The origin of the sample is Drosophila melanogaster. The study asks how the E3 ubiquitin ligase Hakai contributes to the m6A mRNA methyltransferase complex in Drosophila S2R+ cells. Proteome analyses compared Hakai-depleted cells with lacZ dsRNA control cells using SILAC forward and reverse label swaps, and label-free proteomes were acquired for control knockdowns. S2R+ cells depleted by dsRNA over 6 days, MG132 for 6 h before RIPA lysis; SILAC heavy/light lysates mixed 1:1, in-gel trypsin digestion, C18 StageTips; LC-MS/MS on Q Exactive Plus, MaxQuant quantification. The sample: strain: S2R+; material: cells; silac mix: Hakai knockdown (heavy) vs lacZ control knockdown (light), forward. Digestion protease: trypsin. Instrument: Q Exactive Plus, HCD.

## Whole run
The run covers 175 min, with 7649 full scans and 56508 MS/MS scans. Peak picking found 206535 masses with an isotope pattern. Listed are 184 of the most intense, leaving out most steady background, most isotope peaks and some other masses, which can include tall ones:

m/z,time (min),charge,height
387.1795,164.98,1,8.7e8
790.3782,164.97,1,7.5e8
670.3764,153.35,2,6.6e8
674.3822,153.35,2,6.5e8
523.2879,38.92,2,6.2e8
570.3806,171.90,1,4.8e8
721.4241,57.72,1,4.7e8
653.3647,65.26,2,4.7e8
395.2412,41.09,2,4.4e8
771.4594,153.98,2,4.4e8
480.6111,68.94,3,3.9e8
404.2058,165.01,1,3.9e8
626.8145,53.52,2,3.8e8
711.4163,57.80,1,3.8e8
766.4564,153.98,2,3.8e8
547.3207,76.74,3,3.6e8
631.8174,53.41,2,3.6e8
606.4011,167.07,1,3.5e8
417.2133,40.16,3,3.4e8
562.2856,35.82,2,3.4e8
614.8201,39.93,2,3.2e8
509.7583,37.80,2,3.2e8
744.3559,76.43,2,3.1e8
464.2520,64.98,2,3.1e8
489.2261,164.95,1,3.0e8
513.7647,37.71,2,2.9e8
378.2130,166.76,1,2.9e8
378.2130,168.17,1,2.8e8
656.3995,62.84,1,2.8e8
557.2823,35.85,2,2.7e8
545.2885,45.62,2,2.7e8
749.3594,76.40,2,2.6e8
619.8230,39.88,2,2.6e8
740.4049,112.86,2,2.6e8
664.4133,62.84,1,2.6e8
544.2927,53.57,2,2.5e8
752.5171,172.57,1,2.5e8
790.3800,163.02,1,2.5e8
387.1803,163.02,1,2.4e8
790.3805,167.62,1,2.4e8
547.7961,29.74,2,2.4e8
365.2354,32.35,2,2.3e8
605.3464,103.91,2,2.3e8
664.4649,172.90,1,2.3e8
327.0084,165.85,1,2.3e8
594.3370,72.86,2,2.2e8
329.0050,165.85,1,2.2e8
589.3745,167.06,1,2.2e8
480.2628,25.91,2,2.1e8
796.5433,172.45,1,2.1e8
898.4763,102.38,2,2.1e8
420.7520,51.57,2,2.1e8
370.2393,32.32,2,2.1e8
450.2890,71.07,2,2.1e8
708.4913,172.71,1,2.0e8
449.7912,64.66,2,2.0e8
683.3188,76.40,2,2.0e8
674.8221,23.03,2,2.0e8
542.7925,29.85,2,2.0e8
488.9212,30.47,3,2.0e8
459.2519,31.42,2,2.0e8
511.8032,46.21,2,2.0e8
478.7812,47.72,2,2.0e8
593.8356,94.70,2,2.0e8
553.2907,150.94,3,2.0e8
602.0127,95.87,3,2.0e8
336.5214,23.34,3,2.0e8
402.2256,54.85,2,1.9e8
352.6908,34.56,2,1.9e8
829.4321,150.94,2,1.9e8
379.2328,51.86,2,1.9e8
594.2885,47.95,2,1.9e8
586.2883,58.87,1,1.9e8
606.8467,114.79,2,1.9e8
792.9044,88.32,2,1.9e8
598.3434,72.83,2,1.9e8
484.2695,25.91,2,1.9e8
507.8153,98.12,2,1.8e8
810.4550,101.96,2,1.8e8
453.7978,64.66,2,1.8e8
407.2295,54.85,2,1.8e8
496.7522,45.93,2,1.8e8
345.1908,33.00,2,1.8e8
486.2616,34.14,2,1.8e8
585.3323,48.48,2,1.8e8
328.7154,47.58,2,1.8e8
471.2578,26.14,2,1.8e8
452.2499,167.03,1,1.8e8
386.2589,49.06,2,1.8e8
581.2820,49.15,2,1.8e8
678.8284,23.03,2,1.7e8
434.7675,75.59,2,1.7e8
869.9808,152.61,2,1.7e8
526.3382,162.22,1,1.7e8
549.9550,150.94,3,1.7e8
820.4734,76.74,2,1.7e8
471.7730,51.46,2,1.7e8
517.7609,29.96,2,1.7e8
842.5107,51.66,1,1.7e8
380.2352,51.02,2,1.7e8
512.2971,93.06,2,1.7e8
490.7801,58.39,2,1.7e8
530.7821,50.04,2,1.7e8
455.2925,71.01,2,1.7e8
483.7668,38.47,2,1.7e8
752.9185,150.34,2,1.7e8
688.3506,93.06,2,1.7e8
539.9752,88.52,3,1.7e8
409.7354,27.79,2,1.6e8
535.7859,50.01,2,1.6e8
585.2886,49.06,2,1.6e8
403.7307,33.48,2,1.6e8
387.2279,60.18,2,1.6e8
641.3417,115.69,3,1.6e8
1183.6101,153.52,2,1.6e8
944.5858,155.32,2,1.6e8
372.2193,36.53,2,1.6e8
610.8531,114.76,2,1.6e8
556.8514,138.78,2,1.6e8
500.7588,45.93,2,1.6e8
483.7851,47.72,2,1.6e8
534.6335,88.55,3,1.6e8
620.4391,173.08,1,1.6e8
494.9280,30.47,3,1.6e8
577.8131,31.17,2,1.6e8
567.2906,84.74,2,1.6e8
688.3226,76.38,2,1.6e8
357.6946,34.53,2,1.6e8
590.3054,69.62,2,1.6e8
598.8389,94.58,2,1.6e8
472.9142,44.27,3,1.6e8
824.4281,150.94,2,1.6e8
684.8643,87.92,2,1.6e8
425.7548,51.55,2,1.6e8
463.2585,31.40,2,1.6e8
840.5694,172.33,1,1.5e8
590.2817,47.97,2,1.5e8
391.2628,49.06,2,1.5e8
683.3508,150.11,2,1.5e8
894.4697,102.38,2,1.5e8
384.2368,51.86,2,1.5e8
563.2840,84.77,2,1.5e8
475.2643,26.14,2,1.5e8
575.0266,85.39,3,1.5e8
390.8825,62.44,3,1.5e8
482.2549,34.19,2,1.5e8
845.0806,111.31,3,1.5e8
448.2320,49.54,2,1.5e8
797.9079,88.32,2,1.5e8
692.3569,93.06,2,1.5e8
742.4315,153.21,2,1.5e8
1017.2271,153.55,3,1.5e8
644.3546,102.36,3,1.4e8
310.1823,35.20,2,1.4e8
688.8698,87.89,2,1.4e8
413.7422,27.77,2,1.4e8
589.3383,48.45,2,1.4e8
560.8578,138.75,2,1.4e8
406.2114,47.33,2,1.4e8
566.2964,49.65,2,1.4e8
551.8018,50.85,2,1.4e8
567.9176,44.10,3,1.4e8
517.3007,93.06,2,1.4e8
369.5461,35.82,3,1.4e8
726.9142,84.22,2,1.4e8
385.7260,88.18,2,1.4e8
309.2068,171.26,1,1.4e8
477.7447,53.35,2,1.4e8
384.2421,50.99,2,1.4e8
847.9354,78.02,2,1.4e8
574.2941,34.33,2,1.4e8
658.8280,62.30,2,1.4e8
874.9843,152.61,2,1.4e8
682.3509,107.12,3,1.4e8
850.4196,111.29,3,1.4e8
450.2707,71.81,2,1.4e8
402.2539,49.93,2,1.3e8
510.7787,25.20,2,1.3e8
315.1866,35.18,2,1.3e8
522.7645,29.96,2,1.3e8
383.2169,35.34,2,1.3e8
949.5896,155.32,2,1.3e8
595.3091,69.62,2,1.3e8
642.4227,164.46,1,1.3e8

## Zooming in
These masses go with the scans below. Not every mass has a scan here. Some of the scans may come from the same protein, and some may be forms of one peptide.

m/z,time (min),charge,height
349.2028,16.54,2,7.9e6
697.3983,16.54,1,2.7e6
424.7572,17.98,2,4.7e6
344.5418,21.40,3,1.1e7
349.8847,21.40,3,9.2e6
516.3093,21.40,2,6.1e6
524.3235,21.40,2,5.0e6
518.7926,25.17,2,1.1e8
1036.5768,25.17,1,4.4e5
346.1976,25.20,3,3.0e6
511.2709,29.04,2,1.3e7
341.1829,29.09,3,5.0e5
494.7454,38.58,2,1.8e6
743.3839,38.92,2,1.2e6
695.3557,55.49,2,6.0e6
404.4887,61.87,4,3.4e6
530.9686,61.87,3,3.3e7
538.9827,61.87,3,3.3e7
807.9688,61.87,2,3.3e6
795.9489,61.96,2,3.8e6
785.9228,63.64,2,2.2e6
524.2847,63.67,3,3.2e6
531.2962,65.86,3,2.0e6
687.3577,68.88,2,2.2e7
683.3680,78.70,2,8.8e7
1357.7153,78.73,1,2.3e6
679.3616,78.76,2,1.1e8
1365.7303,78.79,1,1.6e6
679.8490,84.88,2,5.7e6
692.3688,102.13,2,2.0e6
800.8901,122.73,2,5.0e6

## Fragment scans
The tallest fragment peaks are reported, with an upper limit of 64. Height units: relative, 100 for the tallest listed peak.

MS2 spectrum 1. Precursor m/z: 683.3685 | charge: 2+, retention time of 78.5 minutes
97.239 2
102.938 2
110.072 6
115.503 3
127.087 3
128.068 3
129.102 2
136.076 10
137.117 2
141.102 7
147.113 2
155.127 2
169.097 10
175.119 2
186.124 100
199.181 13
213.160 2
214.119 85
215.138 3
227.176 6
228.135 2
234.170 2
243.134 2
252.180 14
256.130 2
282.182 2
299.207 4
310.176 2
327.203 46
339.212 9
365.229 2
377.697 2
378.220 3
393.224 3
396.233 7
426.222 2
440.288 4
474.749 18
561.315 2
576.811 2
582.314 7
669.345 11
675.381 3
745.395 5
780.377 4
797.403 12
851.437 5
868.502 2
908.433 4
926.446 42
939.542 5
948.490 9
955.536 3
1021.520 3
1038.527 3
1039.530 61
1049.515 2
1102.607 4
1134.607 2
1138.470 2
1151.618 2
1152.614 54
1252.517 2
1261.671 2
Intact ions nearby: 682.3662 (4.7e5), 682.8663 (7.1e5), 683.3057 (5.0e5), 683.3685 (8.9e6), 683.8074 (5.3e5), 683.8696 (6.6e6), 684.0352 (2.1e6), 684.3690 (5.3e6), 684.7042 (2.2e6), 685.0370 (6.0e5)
Ion assignments: 155.13 [y1], 252.18 [y2], 339.21 [y3], 396.23 [y4], 582.31 [y5], 669.35 [y6], 797.40 [y7], 926.45 [y8], 1039.53 [y9], 1152.61 [y10], 576.81 [y10++], 214.12 [b2], 327.20 [b3], 440.29 [b4], 137.12 [y1-H2O], 234.17 [y2-H2O], 378.22 [y4-H2O], 780.38 [y7-NH3], 908.43 [y8-H2O], 1021.52 [y9-H2O], 1134.61 [y10-H2O], 310.18 [b3-NH3], 186.12 [a2], 299.21 [a3], 199.18 [internal-II-CO], 213.16 [internal-VI], 215.14 [internal-IE-CO], 227.18 [internal-II], 243.13 [internal-IE]
Potential peptides: {"NVIIEQSWGSPK(+8.01)": "99%"}
Protein: Heat shock protein 60A (Hsp60A, O02649) (or a close relative)

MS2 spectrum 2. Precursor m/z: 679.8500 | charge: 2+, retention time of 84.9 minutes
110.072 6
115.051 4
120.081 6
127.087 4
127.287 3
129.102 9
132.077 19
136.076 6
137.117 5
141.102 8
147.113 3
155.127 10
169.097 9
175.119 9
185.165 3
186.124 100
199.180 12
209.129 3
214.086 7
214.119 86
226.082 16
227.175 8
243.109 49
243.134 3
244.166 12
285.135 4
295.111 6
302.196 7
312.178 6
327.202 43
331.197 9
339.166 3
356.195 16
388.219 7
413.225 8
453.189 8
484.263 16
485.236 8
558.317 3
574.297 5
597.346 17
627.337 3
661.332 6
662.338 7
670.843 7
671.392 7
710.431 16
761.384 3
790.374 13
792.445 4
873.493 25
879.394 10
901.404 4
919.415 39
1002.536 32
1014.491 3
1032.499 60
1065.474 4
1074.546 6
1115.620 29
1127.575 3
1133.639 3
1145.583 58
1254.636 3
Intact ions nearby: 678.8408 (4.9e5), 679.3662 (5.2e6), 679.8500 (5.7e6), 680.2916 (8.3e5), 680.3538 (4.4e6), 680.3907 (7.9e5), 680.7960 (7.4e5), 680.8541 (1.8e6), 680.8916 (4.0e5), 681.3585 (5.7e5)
Compared with scan 1, this peptide measures about 7.04 Da lighter. The peaks in common include that scan's b2 and b3. Shifted by that mass: scan 1's y7 to 790.37, y8 to 919.42, y9 to 1032.50, y10 to 1145.58.
Ion assignments: 147.11 [y1], 244.17 [y2], 331.20 [y3], 388.22 [y4], 574.30 [y5], 661.33 [y6], 790.37 [y7], 919.42 [y8], 1032.50 [y9], 1145.58 [y10], 214.12 [b2], 327.20 [b3], 129.10 [y1-H2O], 901.40 [y8-H2O], 1014.49 [y9-H2O], 1127.58 [y10-H2O], 186.12 [a2], 670.84 [p-H2O++], 199.18 [internal-II-CO], 227.18 [internal-II], 243.13 [internal-IE]
Potential peptides: {"NVIIEQ(+0.98)SWGSPK": "99%"}
Protein: Heat shock protein 60A (Hsp60A, O02649) (or a close relative)

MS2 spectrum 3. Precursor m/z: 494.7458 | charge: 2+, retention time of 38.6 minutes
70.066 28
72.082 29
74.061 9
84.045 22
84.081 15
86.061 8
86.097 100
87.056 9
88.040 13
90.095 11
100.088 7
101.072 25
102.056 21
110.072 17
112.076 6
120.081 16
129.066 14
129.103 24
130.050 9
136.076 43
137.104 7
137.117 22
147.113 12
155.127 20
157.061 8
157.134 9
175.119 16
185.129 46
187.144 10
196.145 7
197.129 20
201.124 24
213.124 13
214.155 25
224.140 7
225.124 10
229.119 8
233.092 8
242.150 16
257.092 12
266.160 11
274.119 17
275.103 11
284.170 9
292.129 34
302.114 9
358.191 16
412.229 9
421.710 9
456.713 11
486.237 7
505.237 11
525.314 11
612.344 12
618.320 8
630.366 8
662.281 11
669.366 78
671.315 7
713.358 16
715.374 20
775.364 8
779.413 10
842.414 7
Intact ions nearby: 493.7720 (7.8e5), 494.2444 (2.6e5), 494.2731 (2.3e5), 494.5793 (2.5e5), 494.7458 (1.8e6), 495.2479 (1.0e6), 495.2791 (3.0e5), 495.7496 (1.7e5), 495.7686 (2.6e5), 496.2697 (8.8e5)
Ion assignments: 147.11 [y1], 284.17 [y2], 612.34 [y6], 669.37 [y7], 157.06 [b1], 129.10 [y1-H2O], 266.16 [y2-H2O], 302.11 [b2-H2O], 129.07 [a1], 292.13 [a2], 486.24 [p-NH3++], 74.06 [Imm-T], 84.08 [Imm-K-NH3], 86.10 [Imm-L/I], 87.06 [Imm-N], 110.07 [Imm-H], 136.08 [Imm-Y]
Potential peptides: {"(+42.01)-NYGGTLGHK": "60%"}
Protein: Uncharacterized protein (Dmel\CG14837, Q8IQ88), if the peptide is right

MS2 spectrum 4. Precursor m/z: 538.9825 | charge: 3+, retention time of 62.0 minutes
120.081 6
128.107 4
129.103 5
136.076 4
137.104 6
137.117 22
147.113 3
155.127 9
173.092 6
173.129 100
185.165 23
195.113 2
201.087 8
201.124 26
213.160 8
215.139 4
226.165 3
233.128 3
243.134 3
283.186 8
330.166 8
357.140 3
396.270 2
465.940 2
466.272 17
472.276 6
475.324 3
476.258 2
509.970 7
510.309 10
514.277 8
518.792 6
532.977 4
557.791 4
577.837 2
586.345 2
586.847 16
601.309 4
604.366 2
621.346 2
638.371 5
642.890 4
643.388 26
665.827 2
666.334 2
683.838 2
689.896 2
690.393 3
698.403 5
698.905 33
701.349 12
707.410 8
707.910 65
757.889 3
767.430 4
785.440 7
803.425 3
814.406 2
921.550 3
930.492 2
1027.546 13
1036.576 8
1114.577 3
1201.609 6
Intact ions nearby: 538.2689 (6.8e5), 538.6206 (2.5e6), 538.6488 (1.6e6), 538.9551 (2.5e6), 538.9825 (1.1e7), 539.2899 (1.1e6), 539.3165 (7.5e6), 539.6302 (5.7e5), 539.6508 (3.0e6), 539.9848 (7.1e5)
Ion assignments: 155.13 [y1], 226.17 [y2], 283.19 [y3], 396.27 [y4], 510.31 [y5], 638.37 [y6], 785.44 [y7], 921.55 [y8], 1036.58 [y9], 518.79 [y9++], 586.85 [y10++], 643.39 [y11++], 707.91 [y12++], 472.28 [y12+++], 509.97 [y13+++], 201.12 [b2], 330.17 [b3], 137.12 [y1-H2O], 621.35 [y6-NH3], 577.84 [y10-H2O++], 698.91 [y12-H2O++], 173.13 [a2], 532.98 [p-H2O+++], 215.14 [internal-IE-CO], 243.13 [internal-IE], 120.08 [Imm-F]
Potential peptides: {"SIELK(+8.01)DK(+8.01)FQNIGAK(+8.01)": "99%"}
Protein: Heat shock protein 60A (Hsp60A, O02649)

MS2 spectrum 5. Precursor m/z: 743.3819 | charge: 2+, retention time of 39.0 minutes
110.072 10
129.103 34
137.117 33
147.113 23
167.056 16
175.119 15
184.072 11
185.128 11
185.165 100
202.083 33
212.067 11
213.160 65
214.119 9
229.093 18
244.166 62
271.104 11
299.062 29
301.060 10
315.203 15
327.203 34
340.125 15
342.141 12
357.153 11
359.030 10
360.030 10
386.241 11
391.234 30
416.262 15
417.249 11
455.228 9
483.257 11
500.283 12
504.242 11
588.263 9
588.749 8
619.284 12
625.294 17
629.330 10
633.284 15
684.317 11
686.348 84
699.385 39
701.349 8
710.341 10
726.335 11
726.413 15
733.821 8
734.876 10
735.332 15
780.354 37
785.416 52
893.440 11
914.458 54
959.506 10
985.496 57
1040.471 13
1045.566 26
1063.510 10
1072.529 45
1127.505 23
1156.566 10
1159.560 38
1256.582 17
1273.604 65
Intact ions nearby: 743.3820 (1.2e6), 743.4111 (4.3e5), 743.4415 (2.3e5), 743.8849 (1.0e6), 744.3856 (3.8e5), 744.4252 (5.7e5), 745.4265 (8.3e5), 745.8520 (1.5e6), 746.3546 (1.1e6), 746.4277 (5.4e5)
Ion assignments: 147.11 [y1], 244.17 [y2], 315.20 [y3], 386.24 [y4], 500.28 [y5], 629.33 [y6], 686.35 [y7], 785.42 [y8], 914.46 [y9], 985.50 [y10], 1072.53 [y11], 1159.56 [y12], 1273.60 [y13], 213.16 [b2], 327.20 [b3], 701.35 [b7], 129.10 [y1-H2O], 1256.58 [y13-NH3], 483.26 [b5-H2O], 684.32 [b7-NH3], 185.17 [a2], 184.07 [internal-NS-H2O], 202.08 [internal-NS], 214.12 [internal-VN]
Potential peptides: {"IVNSSAEVGENAAPK": "99%"}
Protein: LD45254p (anon-WO0118547.398, Q9V9U3)

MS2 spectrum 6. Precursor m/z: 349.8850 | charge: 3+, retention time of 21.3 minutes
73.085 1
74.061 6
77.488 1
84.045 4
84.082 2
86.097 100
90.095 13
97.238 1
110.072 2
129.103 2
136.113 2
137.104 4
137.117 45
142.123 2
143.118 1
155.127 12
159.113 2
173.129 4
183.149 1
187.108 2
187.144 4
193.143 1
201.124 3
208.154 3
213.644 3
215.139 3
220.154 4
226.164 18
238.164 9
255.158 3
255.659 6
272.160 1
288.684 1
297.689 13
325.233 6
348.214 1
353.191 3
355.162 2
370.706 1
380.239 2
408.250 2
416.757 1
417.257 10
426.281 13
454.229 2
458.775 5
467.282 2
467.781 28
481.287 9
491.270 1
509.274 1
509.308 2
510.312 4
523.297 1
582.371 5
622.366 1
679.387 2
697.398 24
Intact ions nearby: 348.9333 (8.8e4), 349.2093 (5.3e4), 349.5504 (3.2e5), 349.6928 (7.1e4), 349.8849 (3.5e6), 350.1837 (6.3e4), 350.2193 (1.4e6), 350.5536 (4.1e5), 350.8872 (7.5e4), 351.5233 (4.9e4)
Ion assignments: 155.13 [y1], 226.16 [y2], 325.23 [y3], 426.28 [y4], 213.64 [y4++], 582.37 [y6], 697.40 [y7], 417.26 [y8++], 467.78 [y9++], 215.14 [b2], 523.30 [b5], 622.37 [b6], 137.12 [y1-H2O], 208.15 [y2-H2O], 679.39 [y7-H2O], 408.25 [y8-H2O++], 458.78 [y9-H2O++], 187.14 [a2], 173.13 [internal-VT-CO], 201.12 [internal-VT], 220.15 [internal-TK(+8.01)-H2O], 238.16 [internal-TK(+8.01)], 272.16 [internal-TVA], 353.19 [internal-TK(+8.01)D], 74.06 [Imm-T], 86.10 [Imm-L/I]
Potential peptides: {"ITK(+8.01)DGVTVAK(+8.01)": "99%"}
Protein: Heat shock protein 60A (Hsp60A, O02649) (or a close relative)

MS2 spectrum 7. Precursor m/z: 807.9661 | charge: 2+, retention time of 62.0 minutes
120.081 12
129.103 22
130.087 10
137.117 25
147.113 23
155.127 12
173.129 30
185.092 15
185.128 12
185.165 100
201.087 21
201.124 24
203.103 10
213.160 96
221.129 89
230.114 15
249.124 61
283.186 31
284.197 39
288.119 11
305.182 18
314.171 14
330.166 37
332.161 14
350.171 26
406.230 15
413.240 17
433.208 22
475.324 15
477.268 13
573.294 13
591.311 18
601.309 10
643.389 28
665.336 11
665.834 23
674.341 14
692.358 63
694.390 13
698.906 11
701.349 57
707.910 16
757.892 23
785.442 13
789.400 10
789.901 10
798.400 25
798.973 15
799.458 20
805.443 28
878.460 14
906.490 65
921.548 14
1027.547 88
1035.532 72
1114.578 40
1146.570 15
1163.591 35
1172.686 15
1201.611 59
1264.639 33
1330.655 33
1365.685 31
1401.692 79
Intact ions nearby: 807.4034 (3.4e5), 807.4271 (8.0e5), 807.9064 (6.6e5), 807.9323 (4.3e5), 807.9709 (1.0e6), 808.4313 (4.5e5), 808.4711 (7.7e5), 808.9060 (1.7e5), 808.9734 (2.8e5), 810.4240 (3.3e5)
The same neutral mass as scan 4, at another charge and at about the same time. The peaks in common include scan 4's b2, b3, y1, y3, y7, y8, y11++ and y12++.
Ion assignments: 155.13 [y1], 283.19 [y3], 785.44 [y7], 921.55 [y8], 1172.69 [y10], 643.39 [y11++], 707.91 [y12++], 201.12 [b2], 330.17 [b3], 694.39 [b6], 137.12 [y1-H2O], 698.91 [y12-H2O++], 173.13 [a2], 799.46 [p-NH3++], 120.08 [Imm-F]
Potential peptides: {"SIELK(+8.01)DK(+8.01)FQNIGAK(+8.01)": "75%"}
Protein: Heat shock protein 60A (Hsp60A, O02649), if the peptide is right

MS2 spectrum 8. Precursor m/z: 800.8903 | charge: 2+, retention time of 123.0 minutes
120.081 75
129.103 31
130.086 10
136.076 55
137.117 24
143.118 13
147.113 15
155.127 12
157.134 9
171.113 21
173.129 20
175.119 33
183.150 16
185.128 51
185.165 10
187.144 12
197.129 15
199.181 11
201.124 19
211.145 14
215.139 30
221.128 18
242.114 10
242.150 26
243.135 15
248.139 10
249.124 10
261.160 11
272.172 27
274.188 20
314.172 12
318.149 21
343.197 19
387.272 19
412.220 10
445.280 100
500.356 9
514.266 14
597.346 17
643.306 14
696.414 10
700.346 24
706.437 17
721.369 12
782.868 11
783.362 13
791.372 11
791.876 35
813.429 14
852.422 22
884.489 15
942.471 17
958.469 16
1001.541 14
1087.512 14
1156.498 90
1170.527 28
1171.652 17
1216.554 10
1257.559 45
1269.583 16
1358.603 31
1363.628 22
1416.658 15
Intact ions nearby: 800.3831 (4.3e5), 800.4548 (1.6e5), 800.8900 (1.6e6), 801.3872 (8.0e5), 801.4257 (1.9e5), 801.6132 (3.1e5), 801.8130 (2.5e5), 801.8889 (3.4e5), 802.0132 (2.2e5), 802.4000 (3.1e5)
Ion assignments: no assignments
Potential peptides: no confident match

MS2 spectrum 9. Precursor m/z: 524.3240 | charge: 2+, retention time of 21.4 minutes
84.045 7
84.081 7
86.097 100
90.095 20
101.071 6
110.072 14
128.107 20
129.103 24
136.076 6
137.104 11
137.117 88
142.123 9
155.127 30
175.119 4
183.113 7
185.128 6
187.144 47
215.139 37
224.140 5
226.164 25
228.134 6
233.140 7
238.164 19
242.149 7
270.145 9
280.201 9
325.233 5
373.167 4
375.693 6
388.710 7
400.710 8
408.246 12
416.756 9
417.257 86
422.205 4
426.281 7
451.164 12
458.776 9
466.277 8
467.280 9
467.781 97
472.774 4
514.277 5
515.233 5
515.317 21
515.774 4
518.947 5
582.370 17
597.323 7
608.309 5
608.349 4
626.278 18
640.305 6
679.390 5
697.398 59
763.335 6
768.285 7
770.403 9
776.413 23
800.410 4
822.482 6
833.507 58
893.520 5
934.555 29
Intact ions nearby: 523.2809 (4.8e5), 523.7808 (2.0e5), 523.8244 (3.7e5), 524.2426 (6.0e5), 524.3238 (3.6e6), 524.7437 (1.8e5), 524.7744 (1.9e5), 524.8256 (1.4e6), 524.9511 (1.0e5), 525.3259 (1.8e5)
The same neutral mass as scan 6, in a different charge state and at about the same time. Recurring here: scan 6's y1, y2, y3, y4, y6, y7, y8++ and y9++.
Ion assignments: 155.13 [y1], 226.16 [y2], 325.23 [y3], 426.28 [y4], 582.37 [y6], 697.40 [y7], 833.51 [y8], 417.26 [y8++], 934.56 [y9], 467.78 [y9++], 215.14 [b2], 466.28 [b4], 822.48 [b8], 893.52 [b9], 137.12 [y1-H2O], 679.39 [y7-H2O], 458.78 [y9-H2O++], 187.14 [a2], 515.32 [p-H2O++], 238.16 [internal-TK(+8.01)], 86.10 [Imm-L/I]
Potential peptides: {"ITK(+8.01)DGVTVAK(+8.01)": "99%"}
Protein: Heat shock protein 60A (Hsp60A, O02649) (or a close relative)

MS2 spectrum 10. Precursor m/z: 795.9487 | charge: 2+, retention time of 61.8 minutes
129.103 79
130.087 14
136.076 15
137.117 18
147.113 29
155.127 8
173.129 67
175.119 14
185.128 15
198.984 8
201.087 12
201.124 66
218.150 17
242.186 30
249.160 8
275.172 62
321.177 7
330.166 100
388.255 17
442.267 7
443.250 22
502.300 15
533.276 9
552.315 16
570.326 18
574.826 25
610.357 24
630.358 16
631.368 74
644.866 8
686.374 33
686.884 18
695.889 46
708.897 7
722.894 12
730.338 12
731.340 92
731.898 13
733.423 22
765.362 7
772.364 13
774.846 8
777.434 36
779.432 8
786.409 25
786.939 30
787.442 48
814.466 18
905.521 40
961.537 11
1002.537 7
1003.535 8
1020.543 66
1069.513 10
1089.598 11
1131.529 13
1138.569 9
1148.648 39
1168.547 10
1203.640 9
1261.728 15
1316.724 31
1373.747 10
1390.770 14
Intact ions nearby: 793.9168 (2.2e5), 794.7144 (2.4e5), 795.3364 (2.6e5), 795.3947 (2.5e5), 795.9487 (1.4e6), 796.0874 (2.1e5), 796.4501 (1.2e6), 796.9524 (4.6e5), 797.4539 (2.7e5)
Against scan 4, the neutral mass is about 24.04 Da lighter. Shared peaks include scan 4's b2 and b3. Moved by the same mass, divided by the ion's charge: that scan's y10++ to 574.83, y11++ to 631.37, y12++ to 695.89.
Ion assignments: 147.11 [y1], 218.15 [y2], 275.17 [y3], 388.26 [y4], 502.30 [y5], 630.36 [y6], 777.43 [y7], 905.52 [y8], 1020.54 [y9], 1148.65 [y10], 574.83 [y10++], 1261.73 [y11], 631.37 [y11++], 1390.77 [y12], 695.89 [y12++], 201.12 [b2], 330.17 [b3], 443.25 [b4], 686.37 [b6], 814.47 [b7], 961.54 [b8], 1089.60 [b9], 1203.64 [b10], 1316.72 [b11], 1373.75 [b12], 722.89 [b13++], 129.10 [y1-H2O], 130.09 [y1-NH3], 1002.54 [y9-H2O], 686.88 [y12-H2O++], 173.13 [a2], 786.94 [p-H2O++], 787.44 [p-NH3++], 242.19 [internal-LK], 1003.54 [y9-H2O M+1]
Potential peptides: {"SIELKDKFQNIGAK": "99%"}
Protein: Heat shock protein 60A (Hsp60A, O02649)

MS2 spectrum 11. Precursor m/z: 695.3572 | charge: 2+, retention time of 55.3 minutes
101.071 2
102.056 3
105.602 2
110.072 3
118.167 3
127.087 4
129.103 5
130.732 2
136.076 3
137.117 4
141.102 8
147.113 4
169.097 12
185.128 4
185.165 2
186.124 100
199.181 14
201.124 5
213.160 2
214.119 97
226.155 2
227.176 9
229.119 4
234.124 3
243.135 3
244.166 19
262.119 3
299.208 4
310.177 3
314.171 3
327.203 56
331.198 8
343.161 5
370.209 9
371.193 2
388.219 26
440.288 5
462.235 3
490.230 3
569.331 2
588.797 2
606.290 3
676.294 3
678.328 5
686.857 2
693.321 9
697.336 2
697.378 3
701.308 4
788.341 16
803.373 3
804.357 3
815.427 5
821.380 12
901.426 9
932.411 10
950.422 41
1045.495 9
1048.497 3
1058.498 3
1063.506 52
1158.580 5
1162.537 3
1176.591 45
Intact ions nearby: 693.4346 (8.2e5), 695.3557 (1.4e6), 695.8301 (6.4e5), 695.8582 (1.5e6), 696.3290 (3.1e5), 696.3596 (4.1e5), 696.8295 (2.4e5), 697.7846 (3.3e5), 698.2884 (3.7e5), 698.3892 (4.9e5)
Against scan 1, the neutral mass is about 23.98 Da heavier. The peaks in common include scan 1's b2, b3 and b4. Moved by the same mass: that scan's y5 to 606.29, y6 to 693.32, y7 to 821.38, y8 to 950.42, y9 to 1063.51.
Ion assignments: 147.11 [y1], 244.17 [y2], 331.20 [y3], 388.22 [y4], 606.29 [y5], 693.32 [y6], 821.38 [y7], 950.42 [y8], 1063.51 [y9], 1176.59 [y10], 588.80 [y10++], 214.12 [b2], 327.20 [b3], 440.29 [b4], 569.33 [b5], 129.10 [y1-H2O], 226.16 [y2-H2O], 314.17 [y3-NH3], 370.21 [y4-H2O], 371.19 [y4-NH3], 676.29 [y6-NH3], 803.37 [y7-H2O], 804.36 [y7-NH3], 932.41 [y8-H2O], 1045.50 [y9-H2O], 1158.58 [y10-H2O], 310.18 [b3-NH3], 186.12 [a2], 299.21 [a3], 185.17 [internal-VI-CO], 199.18 [internal-II-CO], 213.16 [internal-VI], 227.18 [internal-II], 243.14 [internal-IE], 101.07 [Imm-Q], 102.06 [Imm-E]
Potential peptides: {"NVIIEQSW(+31.99)GSPK": "90%"}
Protein: Heat shock protein 60A (Hsp60A, O02649) (or a close relative)

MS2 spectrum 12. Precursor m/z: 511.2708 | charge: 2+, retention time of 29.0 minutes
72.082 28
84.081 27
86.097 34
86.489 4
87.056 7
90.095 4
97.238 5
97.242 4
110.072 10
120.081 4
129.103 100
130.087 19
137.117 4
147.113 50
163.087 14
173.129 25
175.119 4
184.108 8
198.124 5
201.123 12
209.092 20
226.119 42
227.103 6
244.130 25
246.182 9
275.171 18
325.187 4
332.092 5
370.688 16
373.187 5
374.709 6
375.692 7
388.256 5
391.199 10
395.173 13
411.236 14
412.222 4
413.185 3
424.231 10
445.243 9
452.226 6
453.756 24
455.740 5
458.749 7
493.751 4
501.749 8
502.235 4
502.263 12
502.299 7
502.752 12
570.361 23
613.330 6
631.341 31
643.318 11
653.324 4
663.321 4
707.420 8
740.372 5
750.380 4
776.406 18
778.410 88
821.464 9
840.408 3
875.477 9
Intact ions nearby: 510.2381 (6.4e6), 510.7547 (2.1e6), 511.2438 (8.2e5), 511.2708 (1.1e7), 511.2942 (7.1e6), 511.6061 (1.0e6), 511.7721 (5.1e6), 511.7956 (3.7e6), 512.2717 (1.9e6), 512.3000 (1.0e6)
Compared with scan 10, this peptide measures about 569.36 Da lighter. Shared peaks include that scan's y1, y3, y4 and y5.
Ion assignments: 147.11 [y1], 275.17 [y3], 388.26 [y4], 502.30 [y5], 631.34 [y6], 778.41 [y7], 453.76 [y8++], 244.13 [b2], 391.20 [b3], 129.10 [y1-H2O], 130.09 [y1-NH3], 201.12 [y2-NH3], 445.24 [y8-NH3++], 226.12 [b2-H2O], 227.10 [b2-NH3], 373.19 [b3-H2O], 502.24 [b4-H2O], 502.26 [p-H2O++], 502.75 [p-NH3++], 84.08 [Imm-K-NH3], 86.10 [Imm-L/I], 87.06 [Imm-N], 120.08 [Imm-F]
Potential peptides: {"DKFQ(+0.98)NIGAK": "98%"}
Protein: Heat shock protein 60A (Hsp60A, O02649) (or a close relative)

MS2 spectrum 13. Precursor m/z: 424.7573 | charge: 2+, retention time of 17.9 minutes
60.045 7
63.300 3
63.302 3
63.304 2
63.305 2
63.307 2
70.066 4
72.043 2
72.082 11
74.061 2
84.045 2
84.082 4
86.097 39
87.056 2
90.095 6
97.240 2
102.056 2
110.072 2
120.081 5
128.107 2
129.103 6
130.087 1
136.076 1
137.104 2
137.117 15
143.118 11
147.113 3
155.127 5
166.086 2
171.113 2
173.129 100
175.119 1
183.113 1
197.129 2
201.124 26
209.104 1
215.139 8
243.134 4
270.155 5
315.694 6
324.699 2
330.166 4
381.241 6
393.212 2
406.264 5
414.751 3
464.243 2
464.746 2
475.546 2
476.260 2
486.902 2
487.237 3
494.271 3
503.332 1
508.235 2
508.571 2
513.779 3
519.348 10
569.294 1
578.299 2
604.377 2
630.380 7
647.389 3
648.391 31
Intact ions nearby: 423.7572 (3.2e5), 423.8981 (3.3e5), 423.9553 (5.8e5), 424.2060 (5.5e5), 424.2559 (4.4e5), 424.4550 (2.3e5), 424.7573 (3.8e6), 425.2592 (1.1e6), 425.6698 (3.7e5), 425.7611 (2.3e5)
Compared with scan 4, this peptide measures about 766.43 Da lighter. Shared peaks include scan 4's b2, b3 and y1. Moved by the same mass, divided by the ion's charge: scan 4's y9 to 270.16 (y2 here), y12++ to 324.70 (y5++ here).
Ion assignments: 155.13 [y1], 270.16 [y2], 406.26 [y3], 519.35 [y4], 648.39 [y5], 324.70 [y5++], 381.24 [y6++], 201.12 [b2], 330.17 [b3], 137.12 [y1-H2O], 630.38 [y5-H2O], 315.69 [y5-H2O++], 183.11 [b2-H2O], 60.05 [a1], 173.13 [a2], 215.14 [internal-IE-CO], 243.13 [internal-IE], 494.27 [internal-ELK(+8.01)D], 84.05 [Imm-E-H2O], 86.10 [Imm-L/I], 102.06 [Imm-E]
Potential peptides: {"SIELK(+8.01)DK(+8.01)": "99%"}
Protein: Heat shock protein 60A (Hsp60A, O02649)

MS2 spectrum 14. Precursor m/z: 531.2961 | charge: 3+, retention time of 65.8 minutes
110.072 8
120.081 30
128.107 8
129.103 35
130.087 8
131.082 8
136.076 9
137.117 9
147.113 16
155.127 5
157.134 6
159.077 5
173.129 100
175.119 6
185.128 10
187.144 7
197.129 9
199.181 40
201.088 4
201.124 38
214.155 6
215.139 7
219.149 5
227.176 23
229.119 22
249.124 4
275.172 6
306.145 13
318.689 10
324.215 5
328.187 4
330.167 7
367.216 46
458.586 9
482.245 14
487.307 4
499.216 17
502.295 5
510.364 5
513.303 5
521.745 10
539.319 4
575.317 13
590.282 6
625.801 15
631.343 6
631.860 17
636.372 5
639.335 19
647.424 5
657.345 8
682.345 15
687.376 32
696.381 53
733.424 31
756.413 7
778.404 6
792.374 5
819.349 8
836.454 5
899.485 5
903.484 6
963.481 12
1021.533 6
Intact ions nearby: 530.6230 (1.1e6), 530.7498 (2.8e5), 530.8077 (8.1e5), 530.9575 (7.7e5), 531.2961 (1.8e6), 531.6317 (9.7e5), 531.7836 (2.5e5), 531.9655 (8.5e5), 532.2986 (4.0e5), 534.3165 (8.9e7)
Relative to scan 10, this peptide measures about 0.98 Da heavier. The peaks in common include that scan's b2, b3, y1, y3 and y5. Moved by the same mass, divided by the ion's charge: that scan's y6 to 631.34, y7 to 778.40, y9 to 1021.53, y10++ to 575.32, y11++ to 631.86.
Ion assignments: 147.11 [y1], 275.17 [y3], 502.30 [y5], 631.34 [y6], 778.40 [y7], 1021.53 [y9], 575.32 [y10++], 631.86 [y11++], 696.38 [y12++], 201.12 [b2], 330.17 [b3], 129.10 [y1-H2O], 130.09 [y1-NH3], 687.38 [y12-H2O++], 173.13 [a2], 120.08 [Imm-F]
Potential peptides: {"SIELKDKFQ(+0.98)NIGAK": "95%", "SIELKDKFQN(+0.98)IGAK": "5%"}
Protein: Heat shock protein 60A (Hsp60A, O02649)

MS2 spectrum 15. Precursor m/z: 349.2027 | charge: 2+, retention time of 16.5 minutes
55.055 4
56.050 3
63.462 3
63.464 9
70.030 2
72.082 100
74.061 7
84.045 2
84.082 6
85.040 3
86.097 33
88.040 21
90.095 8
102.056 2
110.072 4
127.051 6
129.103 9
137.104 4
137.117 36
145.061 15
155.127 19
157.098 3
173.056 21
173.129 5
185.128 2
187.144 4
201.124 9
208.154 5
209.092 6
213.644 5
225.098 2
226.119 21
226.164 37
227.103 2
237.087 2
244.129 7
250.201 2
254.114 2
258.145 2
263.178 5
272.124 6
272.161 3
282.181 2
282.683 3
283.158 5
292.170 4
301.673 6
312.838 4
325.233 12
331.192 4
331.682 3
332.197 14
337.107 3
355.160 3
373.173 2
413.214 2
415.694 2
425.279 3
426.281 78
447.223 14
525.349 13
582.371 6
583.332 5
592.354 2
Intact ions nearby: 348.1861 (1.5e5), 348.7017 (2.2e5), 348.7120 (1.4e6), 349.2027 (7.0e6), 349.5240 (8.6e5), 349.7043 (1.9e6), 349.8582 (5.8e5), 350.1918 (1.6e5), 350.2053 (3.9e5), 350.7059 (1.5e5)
Compared with scan 6, the neutral mass is about 350.24 Da lighter. Shared peaks include that scan's y1, y2, y3, y4, y4++ and y6. Shifted by that mass: scan 6's b5 to 173.06 (b2 here), b6 to 272.12 (b3 here).
Ion assignments: 155.13 [y1], 226.16 [y2], 325.23 [y3], 426.28 [y4], 213.64 [y4++], 525.35 [y5], 263.18 [y5++], 582.37 [y6], 173.06 [b2], 272.12 [b3], 373.17 [b4], 137.12 [y1-H2O], 208.15 [y2-H2O], 282.68 [y6-H2O++], 254.11 [b3-H2O], 355.16 [b4-H2O], 88.04 [a1], 145.06 [a2], 244.13 [a3], 129.10 [internal-GV-CO], 157.10 [internal-GV], 173.13 [internal-VT-CO], 201.12 [internal-VT], 258.15 [internal-GVT], 272.16 [internal-TVA], 72.08 [Imm-V], 74.06 [Imm-T]
Potential peptides: {"DGVTVAK(+8.01)": "99%"}
Protein: Heat shock protein 60A (Hsp60A, O02649) (or a close relative)

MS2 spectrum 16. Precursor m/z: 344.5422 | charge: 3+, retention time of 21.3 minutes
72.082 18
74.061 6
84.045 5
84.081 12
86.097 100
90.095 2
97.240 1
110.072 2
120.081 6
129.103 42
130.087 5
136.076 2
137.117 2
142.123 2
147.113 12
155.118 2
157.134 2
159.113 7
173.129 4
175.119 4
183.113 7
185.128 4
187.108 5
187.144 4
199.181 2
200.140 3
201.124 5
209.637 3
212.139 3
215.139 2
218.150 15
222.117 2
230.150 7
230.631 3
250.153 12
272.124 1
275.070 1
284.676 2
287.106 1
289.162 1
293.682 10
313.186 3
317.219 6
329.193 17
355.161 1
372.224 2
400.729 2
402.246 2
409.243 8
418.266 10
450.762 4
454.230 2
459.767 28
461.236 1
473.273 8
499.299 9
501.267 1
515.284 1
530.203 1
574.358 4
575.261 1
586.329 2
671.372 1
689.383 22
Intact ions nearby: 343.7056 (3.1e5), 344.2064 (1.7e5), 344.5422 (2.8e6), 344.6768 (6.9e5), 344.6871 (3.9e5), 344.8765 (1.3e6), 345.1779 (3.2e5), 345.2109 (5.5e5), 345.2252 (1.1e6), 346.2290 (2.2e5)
Against scan 6, this peptide measures about 16.03 Da lighter. Recurring here: that scan's b2. Shifted by that mass, divided by the ion's charge: that scan's y8++ to 409.24, y9++ to 459.77.
Ion assignments: 147.11 [y1], 74.06 [y1++], 218.15 [y2], 317.22 [y3], 159.11 [y3++], 418.27 [y4], 209.64 [y4++], 574.36 [y6], 689.38 [y7], 409.24 [y8++], 459.77 [y9++], 215.14 [b2], 515.28 [b5], 129.10 [y1-H2O], 130.09 [y1-NH3], 200.14 [y2-H2O], 201.12 [y2-NH3], 671.37 [y7-H2O], 400.73 [y8-NH3++], 450.76 [y9-H2O++], 187.14 [a2], 212.14 [internal-TK-H2O], 230.15 [internal-TK], 272.12 [internal-DGV], 72.08 [Imm-V], 84.08 [Imm-K-NH3], 86.10 [Imm-L/I]
Potential peptides: {"ITKDGVTVAK": "99%"}
Protein: Heat shock protein 60A (Hsp60A, O02649) (or a close relative)

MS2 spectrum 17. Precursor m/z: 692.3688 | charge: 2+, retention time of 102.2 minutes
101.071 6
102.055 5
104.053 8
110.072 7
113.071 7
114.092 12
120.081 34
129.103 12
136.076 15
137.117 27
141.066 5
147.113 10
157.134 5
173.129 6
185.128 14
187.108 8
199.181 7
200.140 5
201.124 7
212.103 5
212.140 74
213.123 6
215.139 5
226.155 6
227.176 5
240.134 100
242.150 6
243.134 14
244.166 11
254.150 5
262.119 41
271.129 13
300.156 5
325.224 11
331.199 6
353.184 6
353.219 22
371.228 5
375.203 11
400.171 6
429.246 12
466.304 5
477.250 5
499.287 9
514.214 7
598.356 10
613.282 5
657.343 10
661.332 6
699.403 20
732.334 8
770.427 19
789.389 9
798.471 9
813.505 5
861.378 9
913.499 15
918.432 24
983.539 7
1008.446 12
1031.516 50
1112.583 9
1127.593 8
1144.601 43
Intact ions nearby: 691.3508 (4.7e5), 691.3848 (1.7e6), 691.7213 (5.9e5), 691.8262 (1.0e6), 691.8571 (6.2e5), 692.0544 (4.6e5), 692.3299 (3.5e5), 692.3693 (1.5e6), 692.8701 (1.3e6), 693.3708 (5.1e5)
Relative to scan 11, this peptide measures about 5.98 Da lighter. Shared peaks include that scan's y1, y2 and y3.
Ion assignments: 147.11 [y1], 244.17 [y2], 331.20 [y3], 661.33 [y6], 789.39 [y7], 918.43 [y8], 1031.52 [y9], 1144.60 [y10], 141.07 [b1], 240.13 [b2], 353.22 [b3], 466.30 [b4], 129.10 [y1-H2O], 226.16 [y2-H2O], 113.07 [a1], 212.14 [a2], 325.22 [a3], 199.18 [internal-II-CO], 215.14 [internal-IE-CO], 227.18 [internal-II], 243.13 [internal-IE], 101.07 [Imm-Q], 102.06 [Imm-E]
Potential peptides: {"(+26.02)-NVIIEQSWGSPK": "85%"}
Protein: Heat shock protein 60A (Hsp60A, O02649) (or a close relative)

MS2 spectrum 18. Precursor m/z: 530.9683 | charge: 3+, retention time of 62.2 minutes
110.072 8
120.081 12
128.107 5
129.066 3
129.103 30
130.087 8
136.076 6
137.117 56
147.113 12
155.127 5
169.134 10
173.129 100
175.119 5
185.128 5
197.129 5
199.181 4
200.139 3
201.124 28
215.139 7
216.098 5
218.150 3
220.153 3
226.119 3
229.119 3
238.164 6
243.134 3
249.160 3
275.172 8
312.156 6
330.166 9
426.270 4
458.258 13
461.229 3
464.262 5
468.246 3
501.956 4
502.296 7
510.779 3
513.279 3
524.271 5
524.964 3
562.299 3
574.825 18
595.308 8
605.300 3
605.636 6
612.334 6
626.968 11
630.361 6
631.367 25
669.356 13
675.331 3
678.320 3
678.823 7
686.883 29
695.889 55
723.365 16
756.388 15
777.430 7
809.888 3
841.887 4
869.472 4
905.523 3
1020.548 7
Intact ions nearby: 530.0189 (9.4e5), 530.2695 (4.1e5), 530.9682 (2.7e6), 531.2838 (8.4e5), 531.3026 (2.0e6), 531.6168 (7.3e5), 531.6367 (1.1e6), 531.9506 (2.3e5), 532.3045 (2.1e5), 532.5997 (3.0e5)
Same neutral mass as scan 10, at another charge and at about the same time. Recurring here: scan 10's y5, y6, y7, y8, y9, y10++, y11++ and y12++.
Ion assignments: 147.11 [y1], 218.15 [y2], 275.17 [y3], 502.30 [y5], 630.36 [y6], 777.43 [y7], 905.52 [y8], 1020.55 [y9], 510.78 [y9++], 574.83 [y10++], 631.37 [y11++], 695.89 [y12++], 464.26 [y12+++], 501.96 [y13+++], 201.12 [b2], 330.17 [b3], 129.10 [y1-H2O], 130.09 [y1-NH3], 200.14 [y2-H2O], 686.88 [y12-H2O++], 312.16 [b3-H2O], 173.13 [a2], 524.96 [p-H2O+++], 129.07 [internal-GA], 215.14 [internal-IE-CO], 243.13 [internal-IE], 120.08 [Imm-F]
Potential peptides: {"SIELKDKFQNIGAK": "99%"}
Protein: Heat shock protein 60A (Hsp60A, O02649)

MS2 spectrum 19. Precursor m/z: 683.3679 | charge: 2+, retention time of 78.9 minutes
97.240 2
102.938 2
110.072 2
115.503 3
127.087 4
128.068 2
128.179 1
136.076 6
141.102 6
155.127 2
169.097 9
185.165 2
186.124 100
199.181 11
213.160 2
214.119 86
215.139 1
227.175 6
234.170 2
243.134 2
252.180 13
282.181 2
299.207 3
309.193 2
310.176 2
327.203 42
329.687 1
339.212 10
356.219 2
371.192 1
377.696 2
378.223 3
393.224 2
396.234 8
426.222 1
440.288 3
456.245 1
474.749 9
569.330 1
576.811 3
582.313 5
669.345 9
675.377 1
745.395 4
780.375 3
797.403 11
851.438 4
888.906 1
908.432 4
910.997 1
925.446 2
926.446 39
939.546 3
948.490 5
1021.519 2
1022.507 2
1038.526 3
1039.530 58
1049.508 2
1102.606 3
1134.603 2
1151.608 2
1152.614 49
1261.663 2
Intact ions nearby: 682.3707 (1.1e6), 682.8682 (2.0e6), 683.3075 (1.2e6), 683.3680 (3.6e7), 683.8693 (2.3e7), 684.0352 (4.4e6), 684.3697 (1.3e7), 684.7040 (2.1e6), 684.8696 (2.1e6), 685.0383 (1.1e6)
Same precursor as scan 1 and at about the same time. Recurring here: that scan's y4, y5, y6, y7, y8, y9, y10 and y10++.
Ion assignments: 155.13 [y1], 252.18 [y2], 339.21 [y3], 396.23 [y4], 582.31 [y5], 669.35 [y6], 797.40 [y7], 926.45 [y8], 1039.53 [y9], 1152.61 [y10], 576.81 [y10++], 214.12 [b2], 327.20 [b3], 440.29 [b4], 569.33 [b5], 234.17 [y2-H2O], 378.22 [y4-H2O], 780.38 [y7-NH3], 908.43 [y8-H2O], 1021.52 [y9-H2O], 1022.51 [y9-NH3], 1134.60 [y10-H2O], 309.19 [b3-H2O], 310.18 [b3-NH3], 186.12 [a2], 299.21 [a3], 185.17 [internal-VI-CO], 199.18 [internal-II-CO], 213.16 [internal-VI], 215.14 [internal-IE-CO], 227.18 [internal-II], 243.13 [internal-IE], 356.22 [internal-IIE], 371.19 [internal-IEQ]
Potential peptides: {"NVIIEQSWGSPK(+8.01)": "99%"}
Protein: Heat shock protein 60A (Hsp60A, O02649) (or a close relative)

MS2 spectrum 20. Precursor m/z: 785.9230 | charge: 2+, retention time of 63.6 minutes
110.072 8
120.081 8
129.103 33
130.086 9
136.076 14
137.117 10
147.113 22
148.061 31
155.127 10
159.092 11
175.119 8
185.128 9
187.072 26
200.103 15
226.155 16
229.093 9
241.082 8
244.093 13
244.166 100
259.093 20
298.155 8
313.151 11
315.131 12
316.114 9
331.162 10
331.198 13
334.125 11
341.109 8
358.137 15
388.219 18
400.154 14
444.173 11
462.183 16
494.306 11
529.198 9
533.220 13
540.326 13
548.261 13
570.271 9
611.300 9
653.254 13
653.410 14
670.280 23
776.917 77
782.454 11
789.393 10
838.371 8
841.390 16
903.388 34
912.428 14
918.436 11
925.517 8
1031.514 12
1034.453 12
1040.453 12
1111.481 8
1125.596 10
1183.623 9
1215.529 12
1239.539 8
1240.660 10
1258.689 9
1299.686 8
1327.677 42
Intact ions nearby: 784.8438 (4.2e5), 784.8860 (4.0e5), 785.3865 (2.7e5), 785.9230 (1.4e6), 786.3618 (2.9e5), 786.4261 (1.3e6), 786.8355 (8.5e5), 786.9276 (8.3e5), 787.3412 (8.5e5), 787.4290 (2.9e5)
Compared with scan 11, this peptide measures about 181.13 Da heavier. Shared peaks include scan 11's y1, y2, y3 and y4.
Ion assignments: 147.11 [y1], 244.17 [y2], 331.20 [y3], 388.22 [y4], 789.39 [y7], 918.44 [y8], 1031.51 [y9], 540.33 [b5], 653.41 [b6], 782.45 [b7], 1183.62 [b10], 1327.68 [b12], 129.10 [y1-H2O], 130.09 [y1-NH3], 226.16 [y2-H2O], 1299.69 [a12], 776.92 [p-H2O++], 159.09 [Imm-W]
Potential peptides: {"GRNVIIEQSWGSPK": "99%"}
Protein: Heat shock protein 60A (Hsp60A, O02649) (or a close relative)

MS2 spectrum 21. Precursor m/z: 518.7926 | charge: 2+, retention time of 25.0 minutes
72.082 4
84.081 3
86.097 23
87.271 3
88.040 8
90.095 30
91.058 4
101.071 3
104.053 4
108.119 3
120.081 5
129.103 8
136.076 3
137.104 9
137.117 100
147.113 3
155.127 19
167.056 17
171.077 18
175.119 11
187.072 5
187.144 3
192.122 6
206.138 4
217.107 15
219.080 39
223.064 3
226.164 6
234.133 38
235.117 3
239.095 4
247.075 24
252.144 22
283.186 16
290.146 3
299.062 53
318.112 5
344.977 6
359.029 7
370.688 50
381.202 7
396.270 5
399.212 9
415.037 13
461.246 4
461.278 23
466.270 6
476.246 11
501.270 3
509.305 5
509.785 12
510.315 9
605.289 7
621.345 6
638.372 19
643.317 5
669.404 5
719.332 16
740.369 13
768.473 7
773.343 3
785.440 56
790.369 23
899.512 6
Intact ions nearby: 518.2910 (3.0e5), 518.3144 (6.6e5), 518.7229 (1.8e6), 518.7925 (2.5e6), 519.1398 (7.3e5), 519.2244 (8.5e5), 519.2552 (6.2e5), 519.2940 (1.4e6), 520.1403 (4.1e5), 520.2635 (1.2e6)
Compared with scan 4, the neutral mass is about 578.36 Da lighter. Shared peaks include scan 4's y1, y2, y3, y4, y5, y6 and y7.
Ion assignments: 155.13 [y1], 226.16 [y2], 283.19 [y3], 396.27 [y4], 510.32 [y5], 638.37 [y6], 785.44 [y7], 461.28 [y8++], 252.14 [b2], 399.21 [b3], 137.12 [y1-H2O], 621.35 [y6-NH3], 234.13 [b2-H2O], 235.12 [b2-NH3], 381.20 [b3-H2O], 88.04 [a1], 509.79 [p-H2O++], 86.10 [Imm-L/I], 101.07 [Imm-Q], 120.08 [Imm-F]
Potential peptides: {"DK(+8.01)FQNIGAK(+8.01)": "99%"}
Protein: Heat shock protein 60A (Hsp60A, O02649) (or a close relative)

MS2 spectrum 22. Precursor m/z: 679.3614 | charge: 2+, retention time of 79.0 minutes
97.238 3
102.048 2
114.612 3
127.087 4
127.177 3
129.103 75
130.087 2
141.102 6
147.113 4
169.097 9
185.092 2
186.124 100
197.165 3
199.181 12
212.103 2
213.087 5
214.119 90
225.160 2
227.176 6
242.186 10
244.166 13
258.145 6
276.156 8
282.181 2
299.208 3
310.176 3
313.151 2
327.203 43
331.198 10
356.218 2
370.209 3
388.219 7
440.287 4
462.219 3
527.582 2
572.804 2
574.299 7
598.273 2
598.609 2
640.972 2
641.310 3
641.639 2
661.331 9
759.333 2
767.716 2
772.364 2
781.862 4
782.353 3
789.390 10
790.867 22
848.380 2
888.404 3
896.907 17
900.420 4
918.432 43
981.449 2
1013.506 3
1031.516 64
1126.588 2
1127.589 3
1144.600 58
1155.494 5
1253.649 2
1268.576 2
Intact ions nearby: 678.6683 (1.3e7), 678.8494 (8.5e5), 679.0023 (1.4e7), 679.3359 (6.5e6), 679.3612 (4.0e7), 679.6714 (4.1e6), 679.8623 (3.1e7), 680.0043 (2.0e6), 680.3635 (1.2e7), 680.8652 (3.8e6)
Compared with scan 2, the neutral mass is about 0.98 Da lighter. Shared peaks include scan 2's b2, b3, y1, y2, y3, y4, y5 and y6. Moved by the same mass: scan 2's y7 to 789.39, y8 to 918.43, y9 to 1031.52, y10 to 1144.60.
Ion assignments: 147.11 [y1], 244.17 [y2], 331.20 [y3], 388.22 [y4], 574.30 [y5], 661.33 [y6], 789.39 [y7], 918.43 [y8], 1031.52 [y9], 1144.60 [y10], 572.80 [y10++], 214.12 [b2], 327.20 [b3], 440.29 [b4], 129.10 [y1-H2O], 130.09 [y1-NH3], 370.21 [y4-H2O], 772.36 [y7-NH3], 900.42 [y8-H2O], 1013.51 [y9-H2O], 1126.59 [y10-H2O], 310.18 [b3-NH3], 186.12 [a2], 299.21 [a3], 185.09 [internal-SP], 199.18 [internal-II-CO], 227.18 [internal-II], 356.22 [internal-IIE], 1127.59 [y10-H2O M+1]
Potential peptides: {"NVIIEQSWGSPK": "99%"}
Protein: Heat shock protein 60A (Hsp60A, O02649) (or a close relative)

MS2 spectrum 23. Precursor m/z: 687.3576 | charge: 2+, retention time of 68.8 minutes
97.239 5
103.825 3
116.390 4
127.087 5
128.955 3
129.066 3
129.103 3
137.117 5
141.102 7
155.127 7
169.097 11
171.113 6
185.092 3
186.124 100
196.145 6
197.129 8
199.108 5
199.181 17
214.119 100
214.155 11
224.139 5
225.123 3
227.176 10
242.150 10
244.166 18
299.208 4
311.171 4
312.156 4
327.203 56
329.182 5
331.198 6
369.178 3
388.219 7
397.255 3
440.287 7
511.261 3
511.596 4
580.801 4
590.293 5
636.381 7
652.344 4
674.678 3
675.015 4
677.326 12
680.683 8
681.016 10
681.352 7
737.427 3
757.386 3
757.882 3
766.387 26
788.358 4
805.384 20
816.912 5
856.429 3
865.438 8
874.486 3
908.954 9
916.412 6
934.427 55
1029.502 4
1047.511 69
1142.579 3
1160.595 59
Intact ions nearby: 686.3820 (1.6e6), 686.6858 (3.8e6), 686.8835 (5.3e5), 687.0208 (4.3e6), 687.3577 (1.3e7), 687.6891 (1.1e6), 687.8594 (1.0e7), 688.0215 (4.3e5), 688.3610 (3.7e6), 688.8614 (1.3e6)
Against scan 22, the neutral mass is about 15.99 Da heavier. Recurring here: that scan's b2, b3, b4, y2, y3 and y4. Moved by the same mass: scan 22's y5 to 590.29, y6 to 677.33, y7 to 805.38, y8 to 934.43, y9 to 1047.51.
Ion assignments: 244.17 [y2], 331.20 [y3], 388.22 [y4], 590.29 [y5], 677.33 [y6], 805.38 [y7], 934.43 [y8], 1047.51 [y9], 1160.60 [y10], 580.80 [y10++], 214.12 [b2], 327.20 [b3], 440.29 [b4], 129.10 [y1-H2O], 788.36 [y7-NH3], 916.41 [y8-H2O], 1029.50 [y9-H2O], 1142.58 [y10-H2O], 186.12 [a2], 299.21 [a3], 185.09 [internal-SP], 199.18 [internal-II-CO], 227.18 [internal-II]
Potential peptides: {"NVIIEQSW(+15.99)GSPK": "90%"}
Protein: Heat shock protein 60A (Hsp60A, O02649) (or a close relative)

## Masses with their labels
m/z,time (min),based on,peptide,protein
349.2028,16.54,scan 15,DGVTVAK(+8.01),Hsp60A (or a close relative)
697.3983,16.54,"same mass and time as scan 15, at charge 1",DGVTVAK(+8.01),Hsp60A (or a close relative)
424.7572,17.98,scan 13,SIELK(+8.01)DK(+8.01),Hsp60A
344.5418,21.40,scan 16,ITKDGVTVAK,Hsp60A (or a close relative)
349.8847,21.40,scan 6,ITK(+8.01)DGVTVAK(+8.01),Hsp60A (or a close relative)
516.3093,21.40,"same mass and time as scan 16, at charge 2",ITKDGVTVAK,Hsp60A (or a close relative)
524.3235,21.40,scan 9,ITK(+8.01)DGVTVAK(+8.01),Hsp60A (or a close relative)
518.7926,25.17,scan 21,DK(+8.01)FQNIGAK(+8.01),Hsp60A (or a close relative)
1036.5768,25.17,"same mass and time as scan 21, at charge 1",DK(+8.01)FQNIGAK(+8.01),Hsp60A (or a close relative)
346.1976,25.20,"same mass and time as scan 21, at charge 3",DK(+8.01)FQNIGAK(+8.01),Hsp60A (or a close relative)
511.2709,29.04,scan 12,DKFQ(+0.98)NIGAK,Hsp60A (or a close relative)
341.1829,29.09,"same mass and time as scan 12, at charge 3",DKFQ(+0.98)NIGAK,Hsp60A (or a close relative)
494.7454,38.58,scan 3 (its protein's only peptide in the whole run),(+42.01)-NYGGTLGHK (uncertain),"Uncharacterized protein (Q8IQ88), if the peptide is right (rests on one peptide)"
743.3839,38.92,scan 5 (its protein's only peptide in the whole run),IVNSSAEVGENAAPK,LD45254p (Q9V9U3) (rests on one peptide)
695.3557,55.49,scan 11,NVIIEQSW(+31.99)GSPK,Hsp60A (or a close relative)
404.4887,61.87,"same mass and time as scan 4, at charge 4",SIELK(+8.01)DK(+8.01)FQNIGAK(+8.01),Hsp60A
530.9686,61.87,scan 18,SIELKDKFQNIGAK,Hsp60A
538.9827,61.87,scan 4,SIELK(+8.01)DK(+8.01)FQNIGAK(+8.01),Hsp60A
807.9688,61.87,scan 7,SIELK(+8.01)DK(+8.01)FQNIGAK(+8.01) (uncertain),"Hsp60A, if the peptide is right"
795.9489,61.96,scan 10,SIELKDKFQNIGAK,Hsp60A
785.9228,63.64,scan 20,GRNVIIEQSWGSPK,Hsp60A (or a close relative)
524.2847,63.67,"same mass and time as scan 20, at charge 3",GRNVIIEQSWGSPK,Hsp60A (or a close relative)
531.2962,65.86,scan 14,SIELKDKFQ(+0.98)NIGAK (site uncertain),Hsp60A
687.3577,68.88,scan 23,NVIIEQSW(+15.99)GSPK,Hsp60A (or a close relative)
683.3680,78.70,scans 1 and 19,NVIIEQSWGSPK(+8.01),Hsp60A (or a close relative)
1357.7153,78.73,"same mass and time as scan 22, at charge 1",NVIIEQSWGSPK,Hsp60A (or a close relative)
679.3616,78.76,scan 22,NVIIEQSWGSPK,Hsp60A (or a close relative)
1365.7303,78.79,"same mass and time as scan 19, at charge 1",NVIIEQSWGSPK(+8.01),Hsp60A (or a close relative)
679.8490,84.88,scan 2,NVIIEQ(+0.98)SWGSPK,Hsp60A (or a close relative)
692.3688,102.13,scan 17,(+26.02)-NVIIEQSWGSPK,Hsp60A (or a close relative)
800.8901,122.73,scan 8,no label,-

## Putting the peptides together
- Scans 1, 2, 4, 6, 9, 10, 11, 12, 13, 14, 15, 16, 17, 18, 19, 20, 21, 22 and 23: 7 peptides of Heat shock protein 60A (Hsp60A, O02649). These scans cover residues 55-92 of its 573 residues. 5 of the peptides could also come from a close relative. Scan 7 may belong here too.